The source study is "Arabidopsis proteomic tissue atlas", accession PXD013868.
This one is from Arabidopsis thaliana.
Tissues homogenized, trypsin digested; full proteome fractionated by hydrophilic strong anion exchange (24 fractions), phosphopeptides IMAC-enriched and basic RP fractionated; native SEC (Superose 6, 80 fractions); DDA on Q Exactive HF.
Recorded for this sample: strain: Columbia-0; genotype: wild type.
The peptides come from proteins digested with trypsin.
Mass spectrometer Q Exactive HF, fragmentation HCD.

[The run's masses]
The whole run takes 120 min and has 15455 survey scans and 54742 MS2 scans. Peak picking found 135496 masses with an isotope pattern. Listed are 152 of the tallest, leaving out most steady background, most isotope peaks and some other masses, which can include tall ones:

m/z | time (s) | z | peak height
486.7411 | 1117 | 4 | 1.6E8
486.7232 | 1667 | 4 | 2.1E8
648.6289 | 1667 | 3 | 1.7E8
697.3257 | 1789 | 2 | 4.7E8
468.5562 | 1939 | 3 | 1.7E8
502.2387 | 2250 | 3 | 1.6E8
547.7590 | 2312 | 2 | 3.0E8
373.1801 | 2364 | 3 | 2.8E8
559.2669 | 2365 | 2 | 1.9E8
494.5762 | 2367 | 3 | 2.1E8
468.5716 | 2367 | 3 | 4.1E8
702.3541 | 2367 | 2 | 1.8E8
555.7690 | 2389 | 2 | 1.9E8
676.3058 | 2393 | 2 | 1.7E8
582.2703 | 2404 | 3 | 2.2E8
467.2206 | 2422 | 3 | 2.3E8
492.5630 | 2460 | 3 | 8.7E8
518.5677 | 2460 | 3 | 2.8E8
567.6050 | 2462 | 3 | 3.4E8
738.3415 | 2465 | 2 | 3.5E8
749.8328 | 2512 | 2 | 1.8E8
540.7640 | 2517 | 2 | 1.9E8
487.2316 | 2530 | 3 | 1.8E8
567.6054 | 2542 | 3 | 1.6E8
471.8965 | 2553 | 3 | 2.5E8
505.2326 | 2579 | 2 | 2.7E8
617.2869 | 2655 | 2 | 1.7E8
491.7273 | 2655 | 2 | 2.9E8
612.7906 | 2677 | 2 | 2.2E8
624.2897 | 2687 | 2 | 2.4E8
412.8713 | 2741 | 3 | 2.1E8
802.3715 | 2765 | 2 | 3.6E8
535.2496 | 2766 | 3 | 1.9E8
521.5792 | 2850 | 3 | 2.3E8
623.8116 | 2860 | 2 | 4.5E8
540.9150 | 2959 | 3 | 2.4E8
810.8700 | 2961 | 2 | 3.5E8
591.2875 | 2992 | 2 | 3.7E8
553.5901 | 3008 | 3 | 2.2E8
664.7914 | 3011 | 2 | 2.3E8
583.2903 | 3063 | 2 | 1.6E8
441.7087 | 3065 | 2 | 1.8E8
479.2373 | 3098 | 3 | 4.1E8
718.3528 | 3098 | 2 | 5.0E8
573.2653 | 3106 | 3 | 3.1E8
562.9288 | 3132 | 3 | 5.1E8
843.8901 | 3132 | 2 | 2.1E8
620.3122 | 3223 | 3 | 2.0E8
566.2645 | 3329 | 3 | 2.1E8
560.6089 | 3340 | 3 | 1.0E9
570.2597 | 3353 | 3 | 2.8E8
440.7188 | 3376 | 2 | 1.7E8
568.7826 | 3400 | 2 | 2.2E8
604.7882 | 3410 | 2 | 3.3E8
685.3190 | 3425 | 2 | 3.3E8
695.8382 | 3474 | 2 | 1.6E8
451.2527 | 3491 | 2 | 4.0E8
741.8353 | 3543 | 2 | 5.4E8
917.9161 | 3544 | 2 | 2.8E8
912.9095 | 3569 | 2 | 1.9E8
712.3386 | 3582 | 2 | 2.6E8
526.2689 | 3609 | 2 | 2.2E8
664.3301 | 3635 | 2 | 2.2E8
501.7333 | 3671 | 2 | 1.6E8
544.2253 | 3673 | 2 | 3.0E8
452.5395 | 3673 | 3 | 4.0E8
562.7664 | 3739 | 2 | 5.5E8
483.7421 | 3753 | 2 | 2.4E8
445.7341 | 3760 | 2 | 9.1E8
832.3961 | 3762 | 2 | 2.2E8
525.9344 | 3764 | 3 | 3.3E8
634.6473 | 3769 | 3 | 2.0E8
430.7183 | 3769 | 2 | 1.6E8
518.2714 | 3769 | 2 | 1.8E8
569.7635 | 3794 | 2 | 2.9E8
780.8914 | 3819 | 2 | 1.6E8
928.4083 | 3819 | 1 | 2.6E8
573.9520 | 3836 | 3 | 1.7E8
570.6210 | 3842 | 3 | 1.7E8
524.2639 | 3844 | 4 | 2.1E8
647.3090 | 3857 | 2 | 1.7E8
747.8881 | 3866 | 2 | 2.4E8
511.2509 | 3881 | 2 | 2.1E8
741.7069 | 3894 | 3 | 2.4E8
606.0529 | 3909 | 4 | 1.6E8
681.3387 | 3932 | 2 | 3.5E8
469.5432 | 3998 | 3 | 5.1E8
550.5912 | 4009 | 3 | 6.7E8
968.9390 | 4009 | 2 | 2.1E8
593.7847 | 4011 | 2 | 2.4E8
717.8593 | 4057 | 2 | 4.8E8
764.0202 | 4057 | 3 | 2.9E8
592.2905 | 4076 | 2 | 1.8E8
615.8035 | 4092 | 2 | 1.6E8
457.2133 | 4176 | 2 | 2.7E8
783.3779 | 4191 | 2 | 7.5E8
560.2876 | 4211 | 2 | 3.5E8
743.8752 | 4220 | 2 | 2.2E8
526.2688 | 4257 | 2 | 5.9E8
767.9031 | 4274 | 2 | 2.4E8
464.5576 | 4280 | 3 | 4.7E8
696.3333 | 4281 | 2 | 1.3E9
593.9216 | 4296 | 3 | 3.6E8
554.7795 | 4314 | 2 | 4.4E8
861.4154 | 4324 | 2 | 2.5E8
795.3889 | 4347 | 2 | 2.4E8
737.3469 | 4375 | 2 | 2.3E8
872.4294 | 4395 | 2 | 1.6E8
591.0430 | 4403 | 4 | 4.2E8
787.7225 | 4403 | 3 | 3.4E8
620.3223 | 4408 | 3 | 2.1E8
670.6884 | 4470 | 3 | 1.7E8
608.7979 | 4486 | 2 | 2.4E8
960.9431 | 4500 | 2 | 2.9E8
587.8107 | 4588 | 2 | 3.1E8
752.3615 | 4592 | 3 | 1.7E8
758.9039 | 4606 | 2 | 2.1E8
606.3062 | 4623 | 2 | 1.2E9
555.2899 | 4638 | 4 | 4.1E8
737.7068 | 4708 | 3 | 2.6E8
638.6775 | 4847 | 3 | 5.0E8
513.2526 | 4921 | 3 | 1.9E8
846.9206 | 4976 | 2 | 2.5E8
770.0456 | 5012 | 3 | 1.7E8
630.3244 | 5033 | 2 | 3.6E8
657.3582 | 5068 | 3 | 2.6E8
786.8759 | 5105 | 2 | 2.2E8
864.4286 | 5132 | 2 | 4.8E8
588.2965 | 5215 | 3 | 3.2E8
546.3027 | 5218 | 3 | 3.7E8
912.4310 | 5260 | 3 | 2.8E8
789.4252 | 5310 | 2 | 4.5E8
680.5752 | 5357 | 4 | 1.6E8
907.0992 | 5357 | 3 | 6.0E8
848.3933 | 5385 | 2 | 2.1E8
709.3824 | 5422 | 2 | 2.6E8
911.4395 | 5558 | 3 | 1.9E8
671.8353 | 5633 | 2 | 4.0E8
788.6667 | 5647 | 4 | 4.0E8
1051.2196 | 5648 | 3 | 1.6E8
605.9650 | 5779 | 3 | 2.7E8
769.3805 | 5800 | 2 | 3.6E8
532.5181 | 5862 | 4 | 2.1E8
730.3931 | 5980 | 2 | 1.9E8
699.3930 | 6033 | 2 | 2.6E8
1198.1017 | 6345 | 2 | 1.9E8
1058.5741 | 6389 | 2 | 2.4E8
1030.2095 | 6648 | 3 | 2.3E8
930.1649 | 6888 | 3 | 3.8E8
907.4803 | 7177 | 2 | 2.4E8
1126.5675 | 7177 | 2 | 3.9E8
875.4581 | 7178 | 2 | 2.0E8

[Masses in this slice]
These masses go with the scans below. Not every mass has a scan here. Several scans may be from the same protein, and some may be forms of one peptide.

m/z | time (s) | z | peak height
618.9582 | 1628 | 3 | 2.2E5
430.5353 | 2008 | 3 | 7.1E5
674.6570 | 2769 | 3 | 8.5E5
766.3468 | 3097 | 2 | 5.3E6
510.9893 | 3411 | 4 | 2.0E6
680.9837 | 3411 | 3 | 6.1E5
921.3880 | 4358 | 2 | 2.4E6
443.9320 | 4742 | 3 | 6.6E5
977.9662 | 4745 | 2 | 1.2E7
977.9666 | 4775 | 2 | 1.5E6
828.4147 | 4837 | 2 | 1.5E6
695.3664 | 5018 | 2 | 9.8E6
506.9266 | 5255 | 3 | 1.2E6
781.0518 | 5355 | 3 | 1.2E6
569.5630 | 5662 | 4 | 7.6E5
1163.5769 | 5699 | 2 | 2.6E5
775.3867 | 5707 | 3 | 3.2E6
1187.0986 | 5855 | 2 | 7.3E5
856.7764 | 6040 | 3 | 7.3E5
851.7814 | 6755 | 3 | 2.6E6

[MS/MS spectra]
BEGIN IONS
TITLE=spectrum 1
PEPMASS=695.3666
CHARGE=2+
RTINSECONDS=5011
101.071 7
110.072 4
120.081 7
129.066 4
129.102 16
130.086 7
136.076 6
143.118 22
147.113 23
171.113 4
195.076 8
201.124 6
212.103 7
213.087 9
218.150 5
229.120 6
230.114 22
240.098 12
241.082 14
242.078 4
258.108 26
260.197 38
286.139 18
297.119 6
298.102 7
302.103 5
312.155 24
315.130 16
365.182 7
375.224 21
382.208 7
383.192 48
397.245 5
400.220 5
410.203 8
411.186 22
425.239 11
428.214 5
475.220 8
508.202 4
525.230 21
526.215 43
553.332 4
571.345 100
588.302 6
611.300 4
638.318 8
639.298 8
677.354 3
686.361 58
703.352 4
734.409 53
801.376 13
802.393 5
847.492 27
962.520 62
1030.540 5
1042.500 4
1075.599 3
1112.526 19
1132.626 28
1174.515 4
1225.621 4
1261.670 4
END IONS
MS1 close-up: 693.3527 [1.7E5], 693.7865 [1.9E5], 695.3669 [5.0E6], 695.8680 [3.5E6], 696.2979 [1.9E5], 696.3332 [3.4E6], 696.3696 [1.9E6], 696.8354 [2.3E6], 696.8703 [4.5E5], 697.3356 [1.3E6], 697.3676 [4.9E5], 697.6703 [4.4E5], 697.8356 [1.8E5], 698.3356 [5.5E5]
Peptide: QEGIDIYPVDLK
Probability: 99%
Alternative assignments: none
Protein: Pectin acetylesterase (PAE7, F4JT64)
Marked peaks: {"147.11": "y1", "260.20": "y2", "375.22": "y3", "571.35": "y5", "734.41": "y6", "847.49": "y7", "962.52": "y8", "1075.60": "y9", "1132.63": "y10", "1261.67": "y11", "258.11": "b2", "315.13": "b3", "428.21": "b4", "129.10": "y1-H2O", "130.09": "y1-NH3", "553.33": "y5-H2O", "240.10": "b2-H2O", "241.08": "b2-NH3", "297.12": "b3-H2O", "298.10": "b3-NH3", "410.20": "b4-H2O", "411.19": "b4-NH3", "525.23": "b5-H2O", "526.22": "b5-NH3", "638.32": "b6-H2O", "639.30": "b6-NH3", "801.38": "b7-H2O", "1112.53": "b10-H2O", "1225.62": "b11-H2O", "101.07": "a1", "230.11": "a2", "400.22": "a4", "686.36": "precursor-H2O++", "143.12": "int GI-CO", "171.11": "int GI", "201.12": "int ID-CO", "229.12": "int ID", "286.14": "int GID", "312.16": "int PVD", "425.24": "int PVDL", "475.22": "int YPVD", "136.08": "imm. Y"}

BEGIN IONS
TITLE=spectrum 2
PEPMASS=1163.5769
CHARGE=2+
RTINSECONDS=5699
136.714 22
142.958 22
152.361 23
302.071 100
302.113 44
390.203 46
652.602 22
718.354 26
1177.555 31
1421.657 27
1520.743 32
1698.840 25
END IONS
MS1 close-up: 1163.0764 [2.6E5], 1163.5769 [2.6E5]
Peptide: IFEISDVVMLDESKDVGASNR as its M+2 isotope
Probability: 90%
Alternative assignments: none
Protein: Phenylalanine--tRNA ligase beta subunit, cytoplasmic (At1g72550, Q9SGE9)
Marked peaks: {"718.35": "y7", "1177.56": "y11", "1421.66": "y13", "1520.74": "y14", "390.20": "b3"}

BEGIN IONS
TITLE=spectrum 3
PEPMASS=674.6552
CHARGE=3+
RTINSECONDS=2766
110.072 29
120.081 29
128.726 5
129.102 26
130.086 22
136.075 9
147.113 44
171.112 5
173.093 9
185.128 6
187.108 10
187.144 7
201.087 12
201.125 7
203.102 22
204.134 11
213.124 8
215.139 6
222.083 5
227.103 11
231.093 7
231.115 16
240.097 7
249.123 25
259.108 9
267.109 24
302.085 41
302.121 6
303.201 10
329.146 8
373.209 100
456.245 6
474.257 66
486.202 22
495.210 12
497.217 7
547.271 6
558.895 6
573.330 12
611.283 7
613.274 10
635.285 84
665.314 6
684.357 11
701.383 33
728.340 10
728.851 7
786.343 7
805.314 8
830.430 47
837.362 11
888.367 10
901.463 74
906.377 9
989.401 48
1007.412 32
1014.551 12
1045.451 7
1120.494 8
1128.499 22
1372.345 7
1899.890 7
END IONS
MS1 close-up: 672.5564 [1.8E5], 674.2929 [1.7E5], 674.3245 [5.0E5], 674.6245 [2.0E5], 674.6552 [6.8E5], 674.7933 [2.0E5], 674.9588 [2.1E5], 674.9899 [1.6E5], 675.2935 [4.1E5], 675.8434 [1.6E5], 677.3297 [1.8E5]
Peptide: TEDKDTDTTIAEQVTPEK as its M+1 isotope
Probability: 99%
Alternative assignments: none
Protein: DNA-binding protein BIN4 (BIN4, Q9FLU1)
Marked peaks: {"147.11": "y1", "373.21": "y3", "187.11": "y3++", "474.26": "y4", "573.33": "y5", "701.38": "y6", "830.43": "y7", "901.46": "y8", "1014.55": "y9", "805.31": "b7", "906.38": "b8", "1007.41": "b9", "1120.49": "b10", "129.10": "y1-H2O", "130.09": "y1-NH3", "456.25": "y4-H2O", "684.36": "y6-NH3", "888.37": "b8-H2O", "989.40": "b9-H2O", "495.21": "b9-H2O++", "203.10": "a2", "173.09": "int AE-CO", "185.13": "int IA", "187.14": "int TI-CO", "201.09": "int AE", "201.13": "int VT", "215.14": "int TI", "227.10": "int PE", "329.15": "int AEQ"}

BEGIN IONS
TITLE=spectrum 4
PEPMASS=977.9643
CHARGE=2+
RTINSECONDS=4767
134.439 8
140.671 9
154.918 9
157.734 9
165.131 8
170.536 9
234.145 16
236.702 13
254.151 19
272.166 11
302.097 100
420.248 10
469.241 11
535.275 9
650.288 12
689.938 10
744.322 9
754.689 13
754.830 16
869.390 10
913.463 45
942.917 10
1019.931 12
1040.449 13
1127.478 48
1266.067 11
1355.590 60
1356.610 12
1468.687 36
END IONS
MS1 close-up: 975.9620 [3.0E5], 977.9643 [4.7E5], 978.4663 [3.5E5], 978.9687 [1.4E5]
Peptide: ATVSQIDLSNFEDDSVSK
Probability: 90%
Alternative assignments: none
Protein: Electron transfer flavoprotein subunit alpha, mitochondrial (ETFA, Q9C6I6)
Marked peaks: {"234.15": "y2", "420.25": "y4", "535.28": "y5", "650.29": "y6", "1040.45": "y9", "1127.48": "y10", "1355.59": "y12", "1468.69": "y13", "254.15": "b3-H2O", "469.24": "b5-H2O"}

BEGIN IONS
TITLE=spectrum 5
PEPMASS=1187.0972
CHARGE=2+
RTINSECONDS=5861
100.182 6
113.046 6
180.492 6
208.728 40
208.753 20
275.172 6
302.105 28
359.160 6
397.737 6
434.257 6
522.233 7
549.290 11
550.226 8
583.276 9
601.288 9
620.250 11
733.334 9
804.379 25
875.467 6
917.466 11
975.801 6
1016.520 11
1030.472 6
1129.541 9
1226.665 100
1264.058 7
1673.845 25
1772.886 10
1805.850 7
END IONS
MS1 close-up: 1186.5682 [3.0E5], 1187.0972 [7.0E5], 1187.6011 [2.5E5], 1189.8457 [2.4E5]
Peptide: LEDGSVVNM[Oxidation]SVPIVLAIDDDQK
Probability: 90%
Alternative assignments: none
Protein: ATP sulfurylase 4, chloroplastic (APS4, Q9S7D8)
Marked peaks: {"275.17": "y2", "620.25": "y5", "733.33": "y6", "804.38": "y7", "917.47": "y8", "1016.52": "y9", "1226.67": "y11", "1673.85": "y15", "1772.89": "y16", "601.29": "b6", "583.28": "b6-H2O", "1129.54": "b11-H2O"}

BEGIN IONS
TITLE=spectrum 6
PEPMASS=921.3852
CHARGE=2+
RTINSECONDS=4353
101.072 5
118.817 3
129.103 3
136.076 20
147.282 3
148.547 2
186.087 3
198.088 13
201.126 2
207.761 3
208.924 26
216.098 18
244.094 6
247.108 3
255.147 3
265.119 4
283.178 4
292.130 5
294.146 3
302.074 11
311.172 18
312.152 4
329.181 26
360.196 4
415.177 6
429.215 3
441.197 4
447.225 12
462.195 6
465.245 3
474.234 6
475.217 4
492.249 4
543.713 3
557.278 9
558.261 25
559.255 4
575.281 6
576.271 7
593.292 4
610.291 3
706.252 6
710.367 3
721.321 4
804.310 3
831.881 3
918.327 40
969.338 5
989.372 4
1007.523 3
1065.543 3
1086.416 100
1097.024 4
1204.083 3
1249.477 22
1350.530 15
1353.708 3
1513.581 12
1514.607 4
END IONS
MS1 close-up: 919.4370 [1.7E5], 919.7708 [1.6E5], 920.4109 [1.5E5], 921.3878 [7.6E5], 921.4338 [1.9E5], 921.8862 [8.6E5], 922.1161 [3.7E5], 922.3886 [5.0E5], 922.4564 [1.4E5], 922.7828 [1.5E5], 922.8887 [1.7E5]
Peptide: QSIYTYPAPDC[Carbamidomethyl]MC[Carbamidomethyl]HV
Probability: 99%
Alternative assignments: none
Protein: O-fucosyltransferase 39 (OFUT39, Q0WUZ5)
Marked peaks: {"255.15": "y2", "415.18": "y3", "706.25": "y5", "918.33": "y7", "989.37": "y8", "1086.42": "y9", "543.71": "y9++", "1249.48": "y10", "1350.53": "y11", "1513.58": "y12", "216.10": "b2", "329.18": "b3", "492.25": "b4", "593.29": "b5", "198.09": "b2-H2O", "311.17": "b3-H2O", "312.15": "b3-NH3", "474.23": "b4-H2O", "475.22": "b4-NH3", "575.28": "b5-H2O", "576.27": "b5-NH3", "101.07": "a1", "247.11": "int YT-H2O", "265.12": "int YT", "429.22": "int YPAP", "136.08": "imm. Y"}

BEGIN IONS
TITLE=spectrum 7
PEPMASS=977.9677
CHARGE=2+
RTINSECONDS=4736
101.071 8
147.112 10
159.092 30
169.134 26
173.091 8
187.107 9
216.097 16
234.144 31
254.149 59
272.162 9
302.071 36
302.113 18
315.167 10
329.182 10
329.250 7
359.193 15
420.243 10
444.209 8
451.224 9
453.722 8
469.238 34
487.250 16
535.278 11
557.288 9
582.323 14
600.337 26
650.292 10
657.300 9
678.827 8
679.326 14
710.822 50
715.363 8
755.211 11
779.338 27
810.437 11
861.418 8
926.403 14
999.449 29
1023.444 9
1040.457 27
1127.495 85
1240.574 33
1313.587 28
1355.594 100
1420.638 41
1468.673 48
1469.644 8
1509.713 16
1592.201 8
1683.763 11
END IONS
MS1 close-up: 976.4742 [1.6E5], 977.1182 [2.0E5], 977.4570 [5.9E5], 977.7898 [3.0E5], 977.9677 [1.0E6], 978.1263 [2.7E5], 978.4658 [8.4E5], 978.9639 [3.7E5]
The same precursor as scan 4. Recurring here: scan 4's y2, y4, y5, y6, y9, y10, y12 and y13.
Peptide: ATVSQIDLSNFEDDSVSK
Probability: 99%
Alternative assignments: none
Protein: Electron transfer flavoprotein subunit alpha, mitochondrial (ETFA, Q9C6I6)
Marked peaks: {"147.11": "y1", "234.14": "y2", "420.24": "y4", "535.28": "y5", "650.29": "y6", "779.34": "y7", "926.40": "y8", "1040.46": "y9", "1127.50": "y10", "1240.57": "y11", "1355.59": "y12", "1468.67": "y13", "1683.76": "y15", "173.09": "b2", "272.16": "b3", "359.19": "b4", "487.25": "b5", "600.34": "b6", "715.36": "b7", "1420.64": "b13", "1023.44": "y9-NH3", "254.15": "b3-H2O", "469.24": "b5-H2O", "582.32": "b6-H2O", "810.44": "b8-H2O", "187.11": "int VS", "216.10": "int SQ", "315.17": "int VSQ", "329.18": "int SQI", "444.21": "int SQID", "101.07": "imm. Q"}

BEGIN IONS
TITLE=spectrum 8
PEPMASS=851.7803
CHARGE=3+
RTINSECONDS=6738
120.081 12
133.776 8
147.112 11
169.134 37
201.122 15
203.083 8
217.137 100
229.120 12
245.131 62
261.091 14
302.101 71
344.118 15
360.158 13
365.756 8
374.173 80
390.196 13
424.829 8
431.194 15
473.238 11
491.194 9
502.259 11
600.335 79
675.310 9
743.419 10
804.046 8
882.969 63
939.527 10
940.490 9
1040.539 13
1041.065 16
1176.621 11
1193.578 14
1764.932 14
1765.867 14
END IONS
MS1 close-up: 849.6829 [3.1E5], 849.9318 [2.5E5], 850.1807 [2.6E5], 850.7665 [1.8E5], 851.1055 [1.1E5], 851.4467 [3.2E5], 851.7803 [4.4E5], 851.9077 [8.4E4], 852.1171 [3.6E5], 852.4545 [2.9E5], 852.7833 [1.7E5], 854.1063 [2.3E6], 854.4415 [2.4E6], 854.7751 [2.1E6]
Peptide: IMEVMAIPFLTIHENNVPINEK as its M+1 isotope
Probability: 90%
Alternative assignments: none
Protein: Phenylalanine--tRNA ligase beta subunit, cytoplasmic (At1g72550, Q9SGE9)
Marked peaks: {"147.11": "y1", "390.20": "y3", "600.34": "y5", "1193.58": "y10", "1764.93": "y15", "882.97": "y15++", "939.53": "y16++", "1040.54": "y18++", "245.13": "b2", "374.17": "b3", "473.24": "b4", "675.31": "b6", "217.14": "a2", "203.08": "int MA", "261.09": "int ME", "360.16": "int MEV", "431.19": "int EVMA", "491.19": "int MEVM", "120.08": "imm. F"}

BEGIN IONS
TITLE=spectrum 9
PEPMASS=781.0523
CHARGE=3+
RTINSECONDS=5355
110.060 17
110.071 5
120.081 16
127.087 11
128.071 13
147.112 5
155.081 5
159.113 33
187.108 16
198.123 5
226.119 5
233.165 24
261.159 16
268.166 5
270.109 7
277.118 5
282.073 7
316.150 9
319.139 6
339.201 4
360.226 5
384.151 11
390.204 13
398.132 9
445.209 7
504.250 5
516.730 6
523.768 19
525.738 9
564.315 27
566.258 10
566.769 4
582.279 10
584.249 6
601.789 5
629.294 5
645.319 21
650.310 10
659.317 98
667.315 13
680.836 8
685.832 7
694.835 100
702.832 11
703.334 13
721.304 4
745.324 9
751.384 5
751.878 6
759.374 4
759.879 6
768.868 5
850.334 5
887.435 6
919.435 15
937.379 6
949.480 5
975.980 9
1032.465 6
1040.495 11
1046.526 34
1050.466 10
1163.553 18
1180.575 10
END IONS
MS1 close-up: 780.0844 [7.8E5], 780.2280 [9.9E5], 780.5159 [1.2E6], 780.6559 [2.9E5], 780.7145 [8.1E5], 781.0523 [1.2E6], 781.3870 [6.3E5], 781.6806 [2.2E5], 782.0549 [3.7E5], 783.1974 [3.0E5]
Peptide: IFEISDVVM[Oxidation]LDESKDVGASNR as its M+1 isotope
Probability: 80%
Alternative assignments: none
Protein: Phenylalanine--tRNA ligase beta subunit, cytoplasmic (At1g72550, Q9SGE9), if the peptide is right
Marked peaks: {"504.25": "y5", "768.87": "y14++", "919.44": "y17++", "975.98": "y18++", "1040.50": "y19++", "261.16": "b2", "390.20": "b3", "887.44": "y17-CH4SO++", "233.17": "a2", "120.08": "imm. F"}

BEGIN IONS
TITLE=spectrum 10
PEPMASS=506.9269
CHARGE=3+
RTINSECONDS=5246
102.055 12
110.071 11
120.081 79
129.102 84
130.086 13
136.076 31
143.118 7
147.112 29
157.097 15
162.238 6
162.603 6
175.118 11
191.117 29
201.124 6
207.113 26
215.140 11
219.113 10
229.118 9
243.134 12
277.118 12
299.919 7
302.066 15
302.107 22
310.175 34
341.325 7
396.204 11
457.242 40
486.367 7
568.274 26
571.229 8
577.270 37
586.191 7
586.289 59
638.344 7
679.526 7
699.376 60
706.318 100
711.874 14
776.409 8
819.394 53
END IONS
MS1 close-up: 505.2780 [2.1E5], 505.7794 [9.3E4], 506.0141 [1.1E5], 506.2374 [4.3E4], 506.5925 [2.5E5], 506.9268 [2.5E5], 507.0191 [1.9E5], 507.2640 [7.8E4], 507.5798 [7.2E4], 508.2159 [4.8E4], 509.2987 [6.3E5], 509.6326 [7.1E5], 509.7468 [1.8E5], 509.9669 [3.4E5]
Peptide: SFRADELIEFYK as its M+1 isotope
Probability: 99%
Alternative assignments: none
Protein: Phenylalanine--tRNA ligase beta subunit, cytoplasmic (At1g72550, Q9SGE9)
Marked peaks: {"147.11": "y1", "310.18": "y2", "457.24": "y3", "586.29": "y4", "699.38": "y5", "577.27": "b5", "706.32": "b6", "819.39": "b7", "129.10": "y1-H2O", "130.09": "y1-NH3", "568.27": "y4-H2O", "207.11": "a2", "215.14": "int EL-CO", "243.13": "int EL", "277.12": "int EF", "102.06": "imm. E", "120.08": "imm. F", "136.08": "imm. Y"}

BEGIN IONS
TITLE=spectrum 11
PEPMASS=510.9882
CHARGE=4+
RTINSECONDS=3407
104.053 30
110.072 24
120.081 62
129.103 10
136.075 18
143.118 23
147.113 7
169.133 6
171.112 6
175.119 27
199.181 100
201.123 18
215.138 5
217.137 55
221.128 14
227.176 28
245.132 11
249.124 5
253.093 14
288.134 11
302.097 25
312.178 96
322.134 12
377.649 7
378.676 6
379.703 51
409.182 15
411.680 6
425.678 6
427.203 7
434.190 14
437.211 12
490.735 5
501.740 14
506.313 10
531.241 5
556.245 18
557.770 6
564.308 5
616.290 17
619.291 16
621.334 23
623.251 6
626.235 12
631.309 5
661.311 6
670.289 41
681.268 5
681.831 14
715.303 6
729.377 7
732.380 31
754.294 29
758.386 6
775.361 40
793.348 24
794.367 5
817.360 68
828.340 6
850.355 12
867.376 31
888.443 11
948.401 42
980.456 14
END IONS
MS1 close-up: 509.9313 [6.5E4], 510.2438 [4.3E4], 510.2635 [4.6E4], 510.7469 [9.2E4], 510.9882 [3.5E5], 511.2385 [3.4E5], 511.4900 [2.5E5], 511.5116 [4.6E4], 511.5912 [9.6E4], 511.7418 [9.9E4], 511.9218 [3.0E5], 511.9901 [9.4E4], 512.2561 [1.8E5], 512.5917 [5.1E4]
Peptide: IIMNHDQQLMFNEDHR
Probability: 99%
Alternative assignments: none
Protein: At2g41780 (At2g41780, O22942)
Marked peaks: {"175.12": "y1", "312.18": "y2", "427.20": "y3", "556.25": "y4", "670.29": "y5", "817.36": "y6", "409.18": "y6++", "948.40": "y7", "531.24": "y8++", "227.18": "b2", "980.46": "b8", "490.74": "b8++", "199.18": "a2", "217.14": "int IM-CO", "245.13": "int IM", "253.09": "int HD", "104.05": "imm. M", "110.07": "imm. H", "120.08": "imm. F"}

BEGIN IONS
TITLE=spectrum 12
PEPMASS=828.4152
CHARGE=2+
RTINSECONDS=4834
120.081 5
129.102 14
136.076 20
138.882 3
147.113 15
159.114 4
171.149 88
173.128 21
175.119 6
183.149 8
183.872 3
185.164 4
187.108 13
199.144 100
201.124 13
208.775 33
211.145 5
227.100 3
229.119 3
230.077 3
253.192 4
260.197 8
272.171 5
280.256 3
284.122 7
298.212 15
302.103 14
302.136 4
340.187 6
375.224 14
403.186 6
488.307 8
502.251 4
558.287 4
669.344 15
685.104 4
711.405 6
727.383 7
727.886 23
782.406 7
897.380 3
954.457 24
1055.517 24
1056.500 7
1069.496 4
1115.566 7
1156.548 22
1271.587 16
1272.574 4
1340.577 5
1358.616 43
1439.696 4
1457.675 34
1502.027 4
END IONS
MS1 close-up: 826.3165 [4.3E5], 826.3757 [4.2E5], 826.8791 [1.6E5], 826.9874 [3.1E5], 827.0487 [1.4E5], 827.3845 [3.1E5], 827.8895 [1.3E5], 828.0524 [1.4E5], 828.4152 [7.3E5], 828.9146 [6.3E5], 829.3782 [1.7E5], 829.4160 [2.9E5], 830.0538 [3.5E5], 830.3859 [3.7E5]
Peptide: VVVSDTTGDMYLDLK
Probability: 99%
Alternative assignments: none
Protein: DNA-binding protein BIN4 (BIN4, Q9FLU1)
Marked peaks: {"147.11": "y1", "260.20": "y2", "375.22": "y3", "488.31": "y4", "782.41": "y6", "954.46": "y8", "1055.52": "y9", "1156.55": "y10", "1271.59": "y11", "1358.62": "y12", "1457.68": "y13", "199.14": "b2", "298.21": "b3", "129.10": "y1-H2O", "171.15": "a2", "159.11": "int VS-CO", "187.11": "int VS", "201.12": "int LD-CO", "229.12": "int LD", "284.12": "int VSD-H2O", "302.14": "int VSD", "136.08": "imm. Y"}

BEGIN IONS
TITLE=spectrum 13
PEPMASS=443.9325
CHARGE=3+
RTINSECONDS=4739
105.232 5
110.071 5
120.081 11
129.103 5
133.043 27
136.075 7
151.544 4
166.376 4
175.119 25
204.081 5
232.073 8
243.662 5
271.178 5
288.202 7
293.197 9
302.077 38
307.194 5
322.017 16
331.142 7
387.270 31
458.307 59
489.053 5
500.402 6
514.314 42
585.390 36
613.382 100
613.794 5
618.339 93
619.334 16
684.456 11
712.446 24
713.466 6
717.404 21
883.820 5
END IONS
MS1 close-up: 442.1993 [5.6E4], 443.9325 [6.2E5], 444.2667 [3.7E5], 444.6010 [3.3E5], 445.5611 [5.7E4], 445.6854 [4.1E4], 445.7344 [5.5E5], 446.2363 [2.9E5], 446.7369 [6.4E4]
Peptide: IRPFVVC[Carbamidomethyl]AVLR
Probability: 99%
Alternative assignments: none
Protein: Phenylalanine--tRNA ligase beta subunit, cytoplasmic (At1g72550, Q9SGE9)
Marked peaks: {"175.12": "y1", "288.20": "y2", "387.27": "y3", "458.31": "y4", "618.34": "y5", "717.40": "y6", "514.31": "b4", "613.38": "b5", "307.19": "b5++", "712.45": "b6", "271.18": "y2-NH3", "585.39": "a5", "684.46": "a6", "204.08": "int C[Carbamidomethyl]A-CO", "232.07": "int C[Carbamidomethyl]A", "331.14": "int VC[Carbamidomethyl]A", "120.08": "imm. F", "133.04": "imm. C(cam)"}

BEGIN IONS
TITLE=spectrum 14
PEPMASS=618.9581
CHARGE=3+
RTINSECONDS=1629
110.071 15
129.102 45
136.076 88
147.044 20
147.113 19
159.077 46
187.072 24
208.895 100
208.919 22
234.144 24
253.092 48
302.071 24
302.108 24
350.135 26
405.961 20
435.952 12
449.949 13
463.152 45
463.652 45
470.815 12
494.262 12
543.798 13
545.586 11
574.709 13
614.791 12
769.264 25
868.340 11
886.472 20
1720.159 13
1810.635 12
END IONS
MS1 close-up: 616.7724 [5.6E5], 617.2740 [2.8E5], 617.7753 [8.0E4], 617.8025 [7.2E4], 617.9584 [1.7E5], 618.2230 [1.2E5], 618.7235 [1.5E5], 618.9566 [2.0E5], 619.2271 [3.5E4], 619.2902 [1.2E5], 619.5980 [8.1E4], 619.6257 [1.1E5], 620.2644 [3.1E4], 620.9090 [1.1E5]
Peptide: DHSEQGDVTGDNIRPSK
Probability: 90%
Alternative assignments: none
Protein: Uncharacterized protein At3g17160 (At3g17160, Q84W99)
Marked peaks: {"147.11": "y1", "234.14": "y2", "886.47": "y8", "494.26": "y9++", "543.80": "y10++", "253.09": "b2", "868.34": "b8", "129.10": "y1-H2O", "110.07": "imm. H"}

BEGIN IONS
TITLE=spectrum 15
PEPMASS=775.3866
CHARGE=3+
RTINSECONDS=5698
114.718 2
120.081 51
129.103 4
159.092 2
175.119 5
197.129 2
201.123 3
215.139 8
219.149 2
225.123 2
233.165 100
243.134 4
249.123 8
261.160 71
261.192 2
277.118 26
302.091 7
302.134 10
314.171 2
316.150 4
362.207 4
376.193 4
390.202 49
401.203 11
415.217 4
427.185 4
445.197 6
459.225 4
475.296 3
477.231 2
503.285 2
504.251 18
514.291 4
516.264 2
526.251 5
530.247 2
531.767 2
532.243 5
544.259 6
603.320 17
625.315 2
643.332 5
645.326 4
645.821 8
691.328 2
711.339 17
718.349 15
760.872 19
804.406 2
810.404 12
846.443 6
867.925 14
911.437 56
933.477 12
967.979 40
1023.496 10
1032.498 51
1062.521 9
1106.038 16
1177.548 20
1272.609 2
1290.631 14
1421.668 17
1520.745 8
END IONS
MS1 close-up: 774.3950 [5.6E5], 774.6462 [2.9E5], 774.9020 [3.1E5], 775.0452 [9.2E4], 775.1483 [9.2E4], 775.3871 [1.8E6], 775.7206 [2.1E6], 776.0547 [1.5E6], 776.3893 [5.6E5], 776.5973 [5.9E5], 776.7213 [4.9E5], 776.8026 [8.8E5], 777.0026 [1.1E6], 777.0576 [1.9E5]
Peptide: IFEISDVVMLDESKDVGASNR
Probability: 99%
Alternative assignments: none
Protein: Phenylalanine--tRNA ligase beta subunit, cytoplasmic (At1g72550, Q9SGE9)
Marked peaks: {"175.12": "y1", "376.19": "y3", "504.25": "y5", "603.32": "y6", "718.35": "y7", "846.44": "y8", "933.48": "y9", "1062.52": "y10", "531.77": "y10++", "1177.55": "y11", "1290.63": "y12", "645.82": "y12++", "1421.67": "y13", "711.34": "y13++", "1520.75": "y14", "760.87": "y14++", "810.40": "y15++", "867.93": "y16++", "911.44": "y17++", "967.98": "y18++", "1032.50": "y19++", "1106.04": "y20++", "261.16": "b2", "390.20": "b3", "503.29": "b4", "804.41": "b7", "415.22": "y8-NH3++", "1272.61": "y12-H2O", "1023.50": "y19-H2O++", "233.17": "a2", "362.21": "a3", "475.30": "a4", "201.12": "int IS", "215.14": "int EI-CO", "225.12": "int EI-H2O", "243.13": "int EI", "249.12": "int FE-CO", "277.12": "int FE", "302.13": "int SDV", "314.17": "int DVV", "316.15": "int ISD", "401.20": "int SDVV", "459.23": "int VMLD", "477.23": "int FEIS", "120.08": "imm. F"}

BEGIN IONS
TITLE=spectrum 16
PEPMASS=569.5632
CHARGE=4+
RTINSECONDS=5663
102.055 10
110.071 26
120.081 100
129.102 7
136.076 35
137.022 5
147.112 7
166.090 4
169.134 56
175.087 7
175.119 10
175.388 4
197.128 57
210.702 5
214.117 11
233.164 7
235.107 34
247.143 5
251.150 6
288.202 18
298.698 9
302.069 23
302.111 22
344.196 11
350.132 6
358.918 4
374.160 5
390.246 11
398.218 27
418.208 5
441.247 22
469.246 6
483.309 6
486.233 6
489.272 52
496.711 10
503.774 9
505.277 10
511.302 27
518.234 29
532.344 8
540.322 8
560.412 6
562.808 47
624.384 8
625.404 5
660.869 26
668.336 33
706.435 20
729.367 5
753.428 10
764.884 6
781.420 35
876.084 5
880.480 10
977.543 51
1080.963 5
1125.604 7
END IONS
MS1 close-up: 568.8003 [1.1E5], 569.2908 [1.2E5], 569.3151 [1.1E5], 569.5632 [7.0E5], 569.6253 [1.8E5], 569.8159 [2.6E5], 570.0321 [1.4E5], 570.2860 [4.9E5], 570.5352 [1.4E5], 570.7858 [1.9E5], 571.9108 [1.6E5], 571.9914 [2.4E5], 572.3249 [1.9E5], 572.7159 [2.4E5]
Peptide: FLHIIENSPVFPVLYDSKR as its M+1 isotope
Probability: 98%
Alternative assignments: none
Protein: Phenylalanine--tRNA ligase beta subunit, cytoplasmic (At1g72550, Q9SGE9)
Marked peaks: {"175.12": "y1", "390.25": "y3", "505.28": "y4", "668.34": "y5", "781.42": "y6", "880.48": "y7", "977.54": "y8", "489.27": "y8++", "562.81": "y9++", "660.87": "y11++", "398.22": "b3", "511.30": "b4", "624.38": "b5", "753.43": "b6", "469.25": "b8-NH3++", "233.16": "a2", "483.31": "a4", "169.13": "int PV-CO", "197.13": "int PV", "247.14": "int VF", "251.15": "int LH", "344.20": "int PVF", "441.25": "int PVFP", "102.06": "imm. E", "110.07": "imm. H", "120.08": "imm. F", "136.08": "imm. Y"}

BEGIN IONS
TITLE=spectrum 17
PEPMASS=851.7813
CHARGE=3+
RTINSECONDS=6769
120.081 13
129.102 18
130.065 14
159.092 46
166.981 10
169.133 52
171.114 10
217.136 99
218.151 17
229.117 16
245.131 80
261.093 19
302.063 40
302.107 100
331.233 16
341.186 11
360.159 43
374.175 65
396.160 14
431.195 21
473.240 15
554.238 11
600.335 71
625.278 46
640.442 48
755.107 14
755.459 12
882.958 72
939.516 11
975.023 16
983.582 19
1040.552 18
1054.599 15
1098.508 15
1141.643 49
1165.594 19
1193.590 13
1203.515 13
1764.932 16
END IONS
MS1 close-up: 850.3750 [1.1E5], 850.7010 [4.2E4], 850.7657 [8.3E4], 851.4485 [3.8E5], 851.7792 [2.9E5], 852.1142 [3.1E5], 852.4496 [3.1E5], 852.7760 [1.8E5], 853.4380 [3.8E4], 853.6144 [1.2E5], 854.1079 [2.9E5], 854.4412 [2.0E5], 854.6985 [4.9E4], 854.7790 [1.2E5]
Peptide: IMEVMAIPFLTIHENNVPINEK as its M+1 isotope
Probability: 90%
Alternative assignments: none
Protein: Phenylalanine--tRNA ligase beta subunit, cytoplasmic (At1g72550, Q9SGE9)
Marked peaks: {"600.34": "y5", "1193.59": "y10", "1764.93": "y15", "882.96": "y15++", "939.52": "y16++", "975.02": "y17++", "1040.55": "y18++", "245.13": "b2", "374.18": "b3", "473.24": "b4", "129.10": "y1-H2O", "217.14": "a2", "229.12": "int EV", "261.09": "int ME", "360.16": "int MEV", "431.20": "int EVMA", "120.08": "imm. F"}

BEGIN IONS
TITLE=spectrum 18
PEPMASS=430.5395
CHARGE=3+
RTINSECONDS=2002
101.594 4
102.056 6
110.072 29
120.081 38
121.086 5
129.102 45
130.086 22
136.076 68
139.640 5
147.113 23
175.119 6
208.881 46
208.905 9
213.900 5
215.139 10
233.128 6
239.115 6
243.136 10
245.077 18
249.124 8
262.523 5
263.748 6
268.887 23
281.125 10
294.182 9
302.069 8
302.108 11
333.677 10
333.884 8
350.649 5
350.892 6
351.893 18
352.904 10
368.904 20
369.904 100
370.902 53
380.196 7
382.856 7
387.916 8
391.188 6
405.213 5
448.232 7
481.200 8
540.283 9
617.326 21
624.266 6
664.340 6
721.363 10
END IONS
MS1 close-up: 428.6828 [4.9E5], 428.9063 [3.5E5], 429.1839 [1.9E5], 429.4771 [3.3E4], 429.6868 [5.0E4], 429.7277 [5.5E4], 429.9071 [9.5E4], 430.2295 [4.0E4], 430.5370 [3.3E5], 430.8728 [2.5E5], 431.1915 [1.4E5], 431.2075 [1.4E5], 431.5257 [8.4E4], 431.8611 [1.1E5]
Peptide: [Acetyl]-THVEDDKEFK
Probability: 99%
Alternative assignments: none
Protein: Uncharacterized protein At3g17160 (At3g17160, Q84W99)
Marked peaks: {"147.11": "y1", "294.18": "y2", "333.68": "y5++", "391.19": "y6++", "382.86": "y9+++", "281.13": "b2", "380.20": "b3", "624.27": "b5", "129.10": "y1-H2O", "130.09": "y1-NH3", "405.21": "y3-H2O", "102.06": "imm. E", "110.07": "imm. H", "120.08": "imm. F", "121.09": "imm. F iso1"}

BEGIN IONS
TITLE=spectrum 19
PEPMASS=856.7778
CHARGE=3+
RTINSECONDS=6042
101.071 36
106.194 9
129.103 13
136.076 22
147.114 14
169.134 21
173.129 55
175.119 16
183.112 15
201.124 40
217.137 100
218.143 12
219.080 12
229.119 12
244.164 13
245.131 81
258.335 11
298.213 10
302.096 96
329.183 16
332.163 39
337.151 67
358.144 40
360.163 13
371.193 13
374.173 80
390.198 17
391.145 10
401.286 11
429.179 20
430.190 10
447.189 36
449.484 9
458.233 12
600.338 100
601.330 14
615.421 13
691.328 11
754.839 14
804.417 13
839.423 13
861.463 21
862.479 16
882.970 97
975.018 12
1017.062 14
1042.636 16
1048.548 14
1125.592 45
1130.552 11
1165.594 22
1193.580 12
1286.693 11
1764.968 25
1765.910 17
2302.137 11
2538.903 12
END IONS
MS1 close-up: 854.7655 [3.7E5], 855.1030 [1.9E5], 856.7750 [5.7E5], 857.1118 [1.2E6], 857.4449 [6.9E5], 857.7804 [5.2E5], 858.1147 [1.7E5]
Peptide: IMEVM[Oxidation]AIPFLTIHENNVPINEK
Probability: 90%
Alternative assignments: none
Protein: Phenylalanine--tRNA ligase beta subunit, cytoplasmic (At1g72550, Q9SGE9)
Marked peaks: {"147.11": "y1", "390.20": "y3", "600.34": "y5", "1193.58": "y10", "882.97": "y15++", "975.02": "y17++", "1048.55": "y18++", "245.13": "b2", "374.17": "b3", "691.33": "b6", "129.10": "y1-H2O", "217.14": "a2", "332.16": "int M[Oxidation]AI", "447.19": "int EVM[Oxidation]A"}

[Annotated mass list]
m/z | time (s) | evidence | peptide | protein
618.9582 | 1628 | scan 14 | DHSEQGDVTGDNIRPSK | Uncharacterized protein At3g17160 (Q84W99)
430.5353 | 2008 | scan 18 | [Acetyl]-THVEDDKEFK | Uncharacterized protein At3g17160 (Q84W99)
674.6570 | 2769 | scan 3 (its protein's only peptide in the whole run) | TEDKDTDTTIAEQVTPEK as its M+1 isotope | BIN4 (rests on one peptide)
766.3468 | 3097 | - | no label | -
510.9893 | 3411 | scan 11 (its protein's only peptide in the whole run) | IIMNHDQQLMFNEDHR | At2g41780 (O22942) (rests on one peptide)
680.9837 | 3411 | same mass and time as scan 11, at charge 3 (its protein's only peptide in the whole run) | IIMNHDQQLMFNEDHR | At2g41780 (O22942) (rests on one peptide)
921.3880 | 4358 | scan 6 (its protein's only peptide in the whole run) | QSIYTYPAPDC[Carbamidomethyl]MC[Carbamidomethyl]HV | OFUT39 (rests on one peptide)
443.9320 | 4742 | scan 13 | IRPFVVC[Carbamidomethyl]AVLR | At1g72550
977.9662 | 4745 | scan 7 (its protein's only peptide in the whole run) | ATVSQIDLSNFEDDSVSK | ETFA (rests on one peptide)
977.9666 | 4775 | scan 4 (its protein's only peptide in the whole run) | ATVSQIDLSNFEDDSVSK | ETFA (rests on one peptide)
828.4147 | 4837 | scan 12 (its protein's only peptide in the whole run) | VVVSDTTGDMYLDLK | BIN4 (rests on one peptide)
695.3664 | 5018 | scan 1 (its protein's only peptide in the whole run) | QEGIDIYPVDLK | PAE7 (rests on one peptide)
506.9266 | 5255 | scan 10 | SFRADELIEFYK as its M+1 isotope | At1g72550
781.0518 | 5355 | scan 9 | IFEISDVVM[Oxidation]LDESKDVGASNR as its M+1 isotope (uncertain) | At1g72550, if the peptide is right
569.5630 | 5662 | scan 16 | FLHIIENSPVFPVLYDSKR as its M+1 isotope | At1g72550
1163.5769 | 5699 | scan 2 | IFEISDVVMLDESKDVGASNR as its M+2 isotope | At1g72550
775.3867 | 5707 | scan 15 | IFEISDVVMLDESKDVGASNR | At1g72550
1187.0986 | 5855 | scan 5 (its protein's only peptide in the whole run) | LEDGSVVNM[Oxidation]SVPIVLAIDDDQK | APS4 (rests on one peptide)
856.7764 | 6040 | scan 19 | IMEVM[Oxidation]AIPFLTIHENNVPINEK | At1g72550
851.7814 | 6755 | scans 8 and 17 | IMEVMAIPFLTIHENNVPINEK as its M+1 isotope | At1g72550

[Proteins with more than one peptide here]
- Scans 2, 8, 10, 13, 15, 16, 17 and 19: 5 peptides of Phenylalanine--tRNA ligase beta subunit, cytoplasmic (At1g72550, Q9SGE9). These scans cover residues 118-128, 192-203, 211-229, 474-494 and 518-539 of its 598 residues. Scan 9 may belong here too.
- Scans 3 and 12: 2 peptides of DNA-binding protein BIN4 (BIN4, Q9FLU1). These scans cover residues 200-217 and 309-323 of its 454 residues.
- Scans 14 and 18: 2 peptides of Uncharacterized protein At3g17160 (At3g17160, Q84W99). These scans cover residues 2-11 and 148-164 of its 165 residues.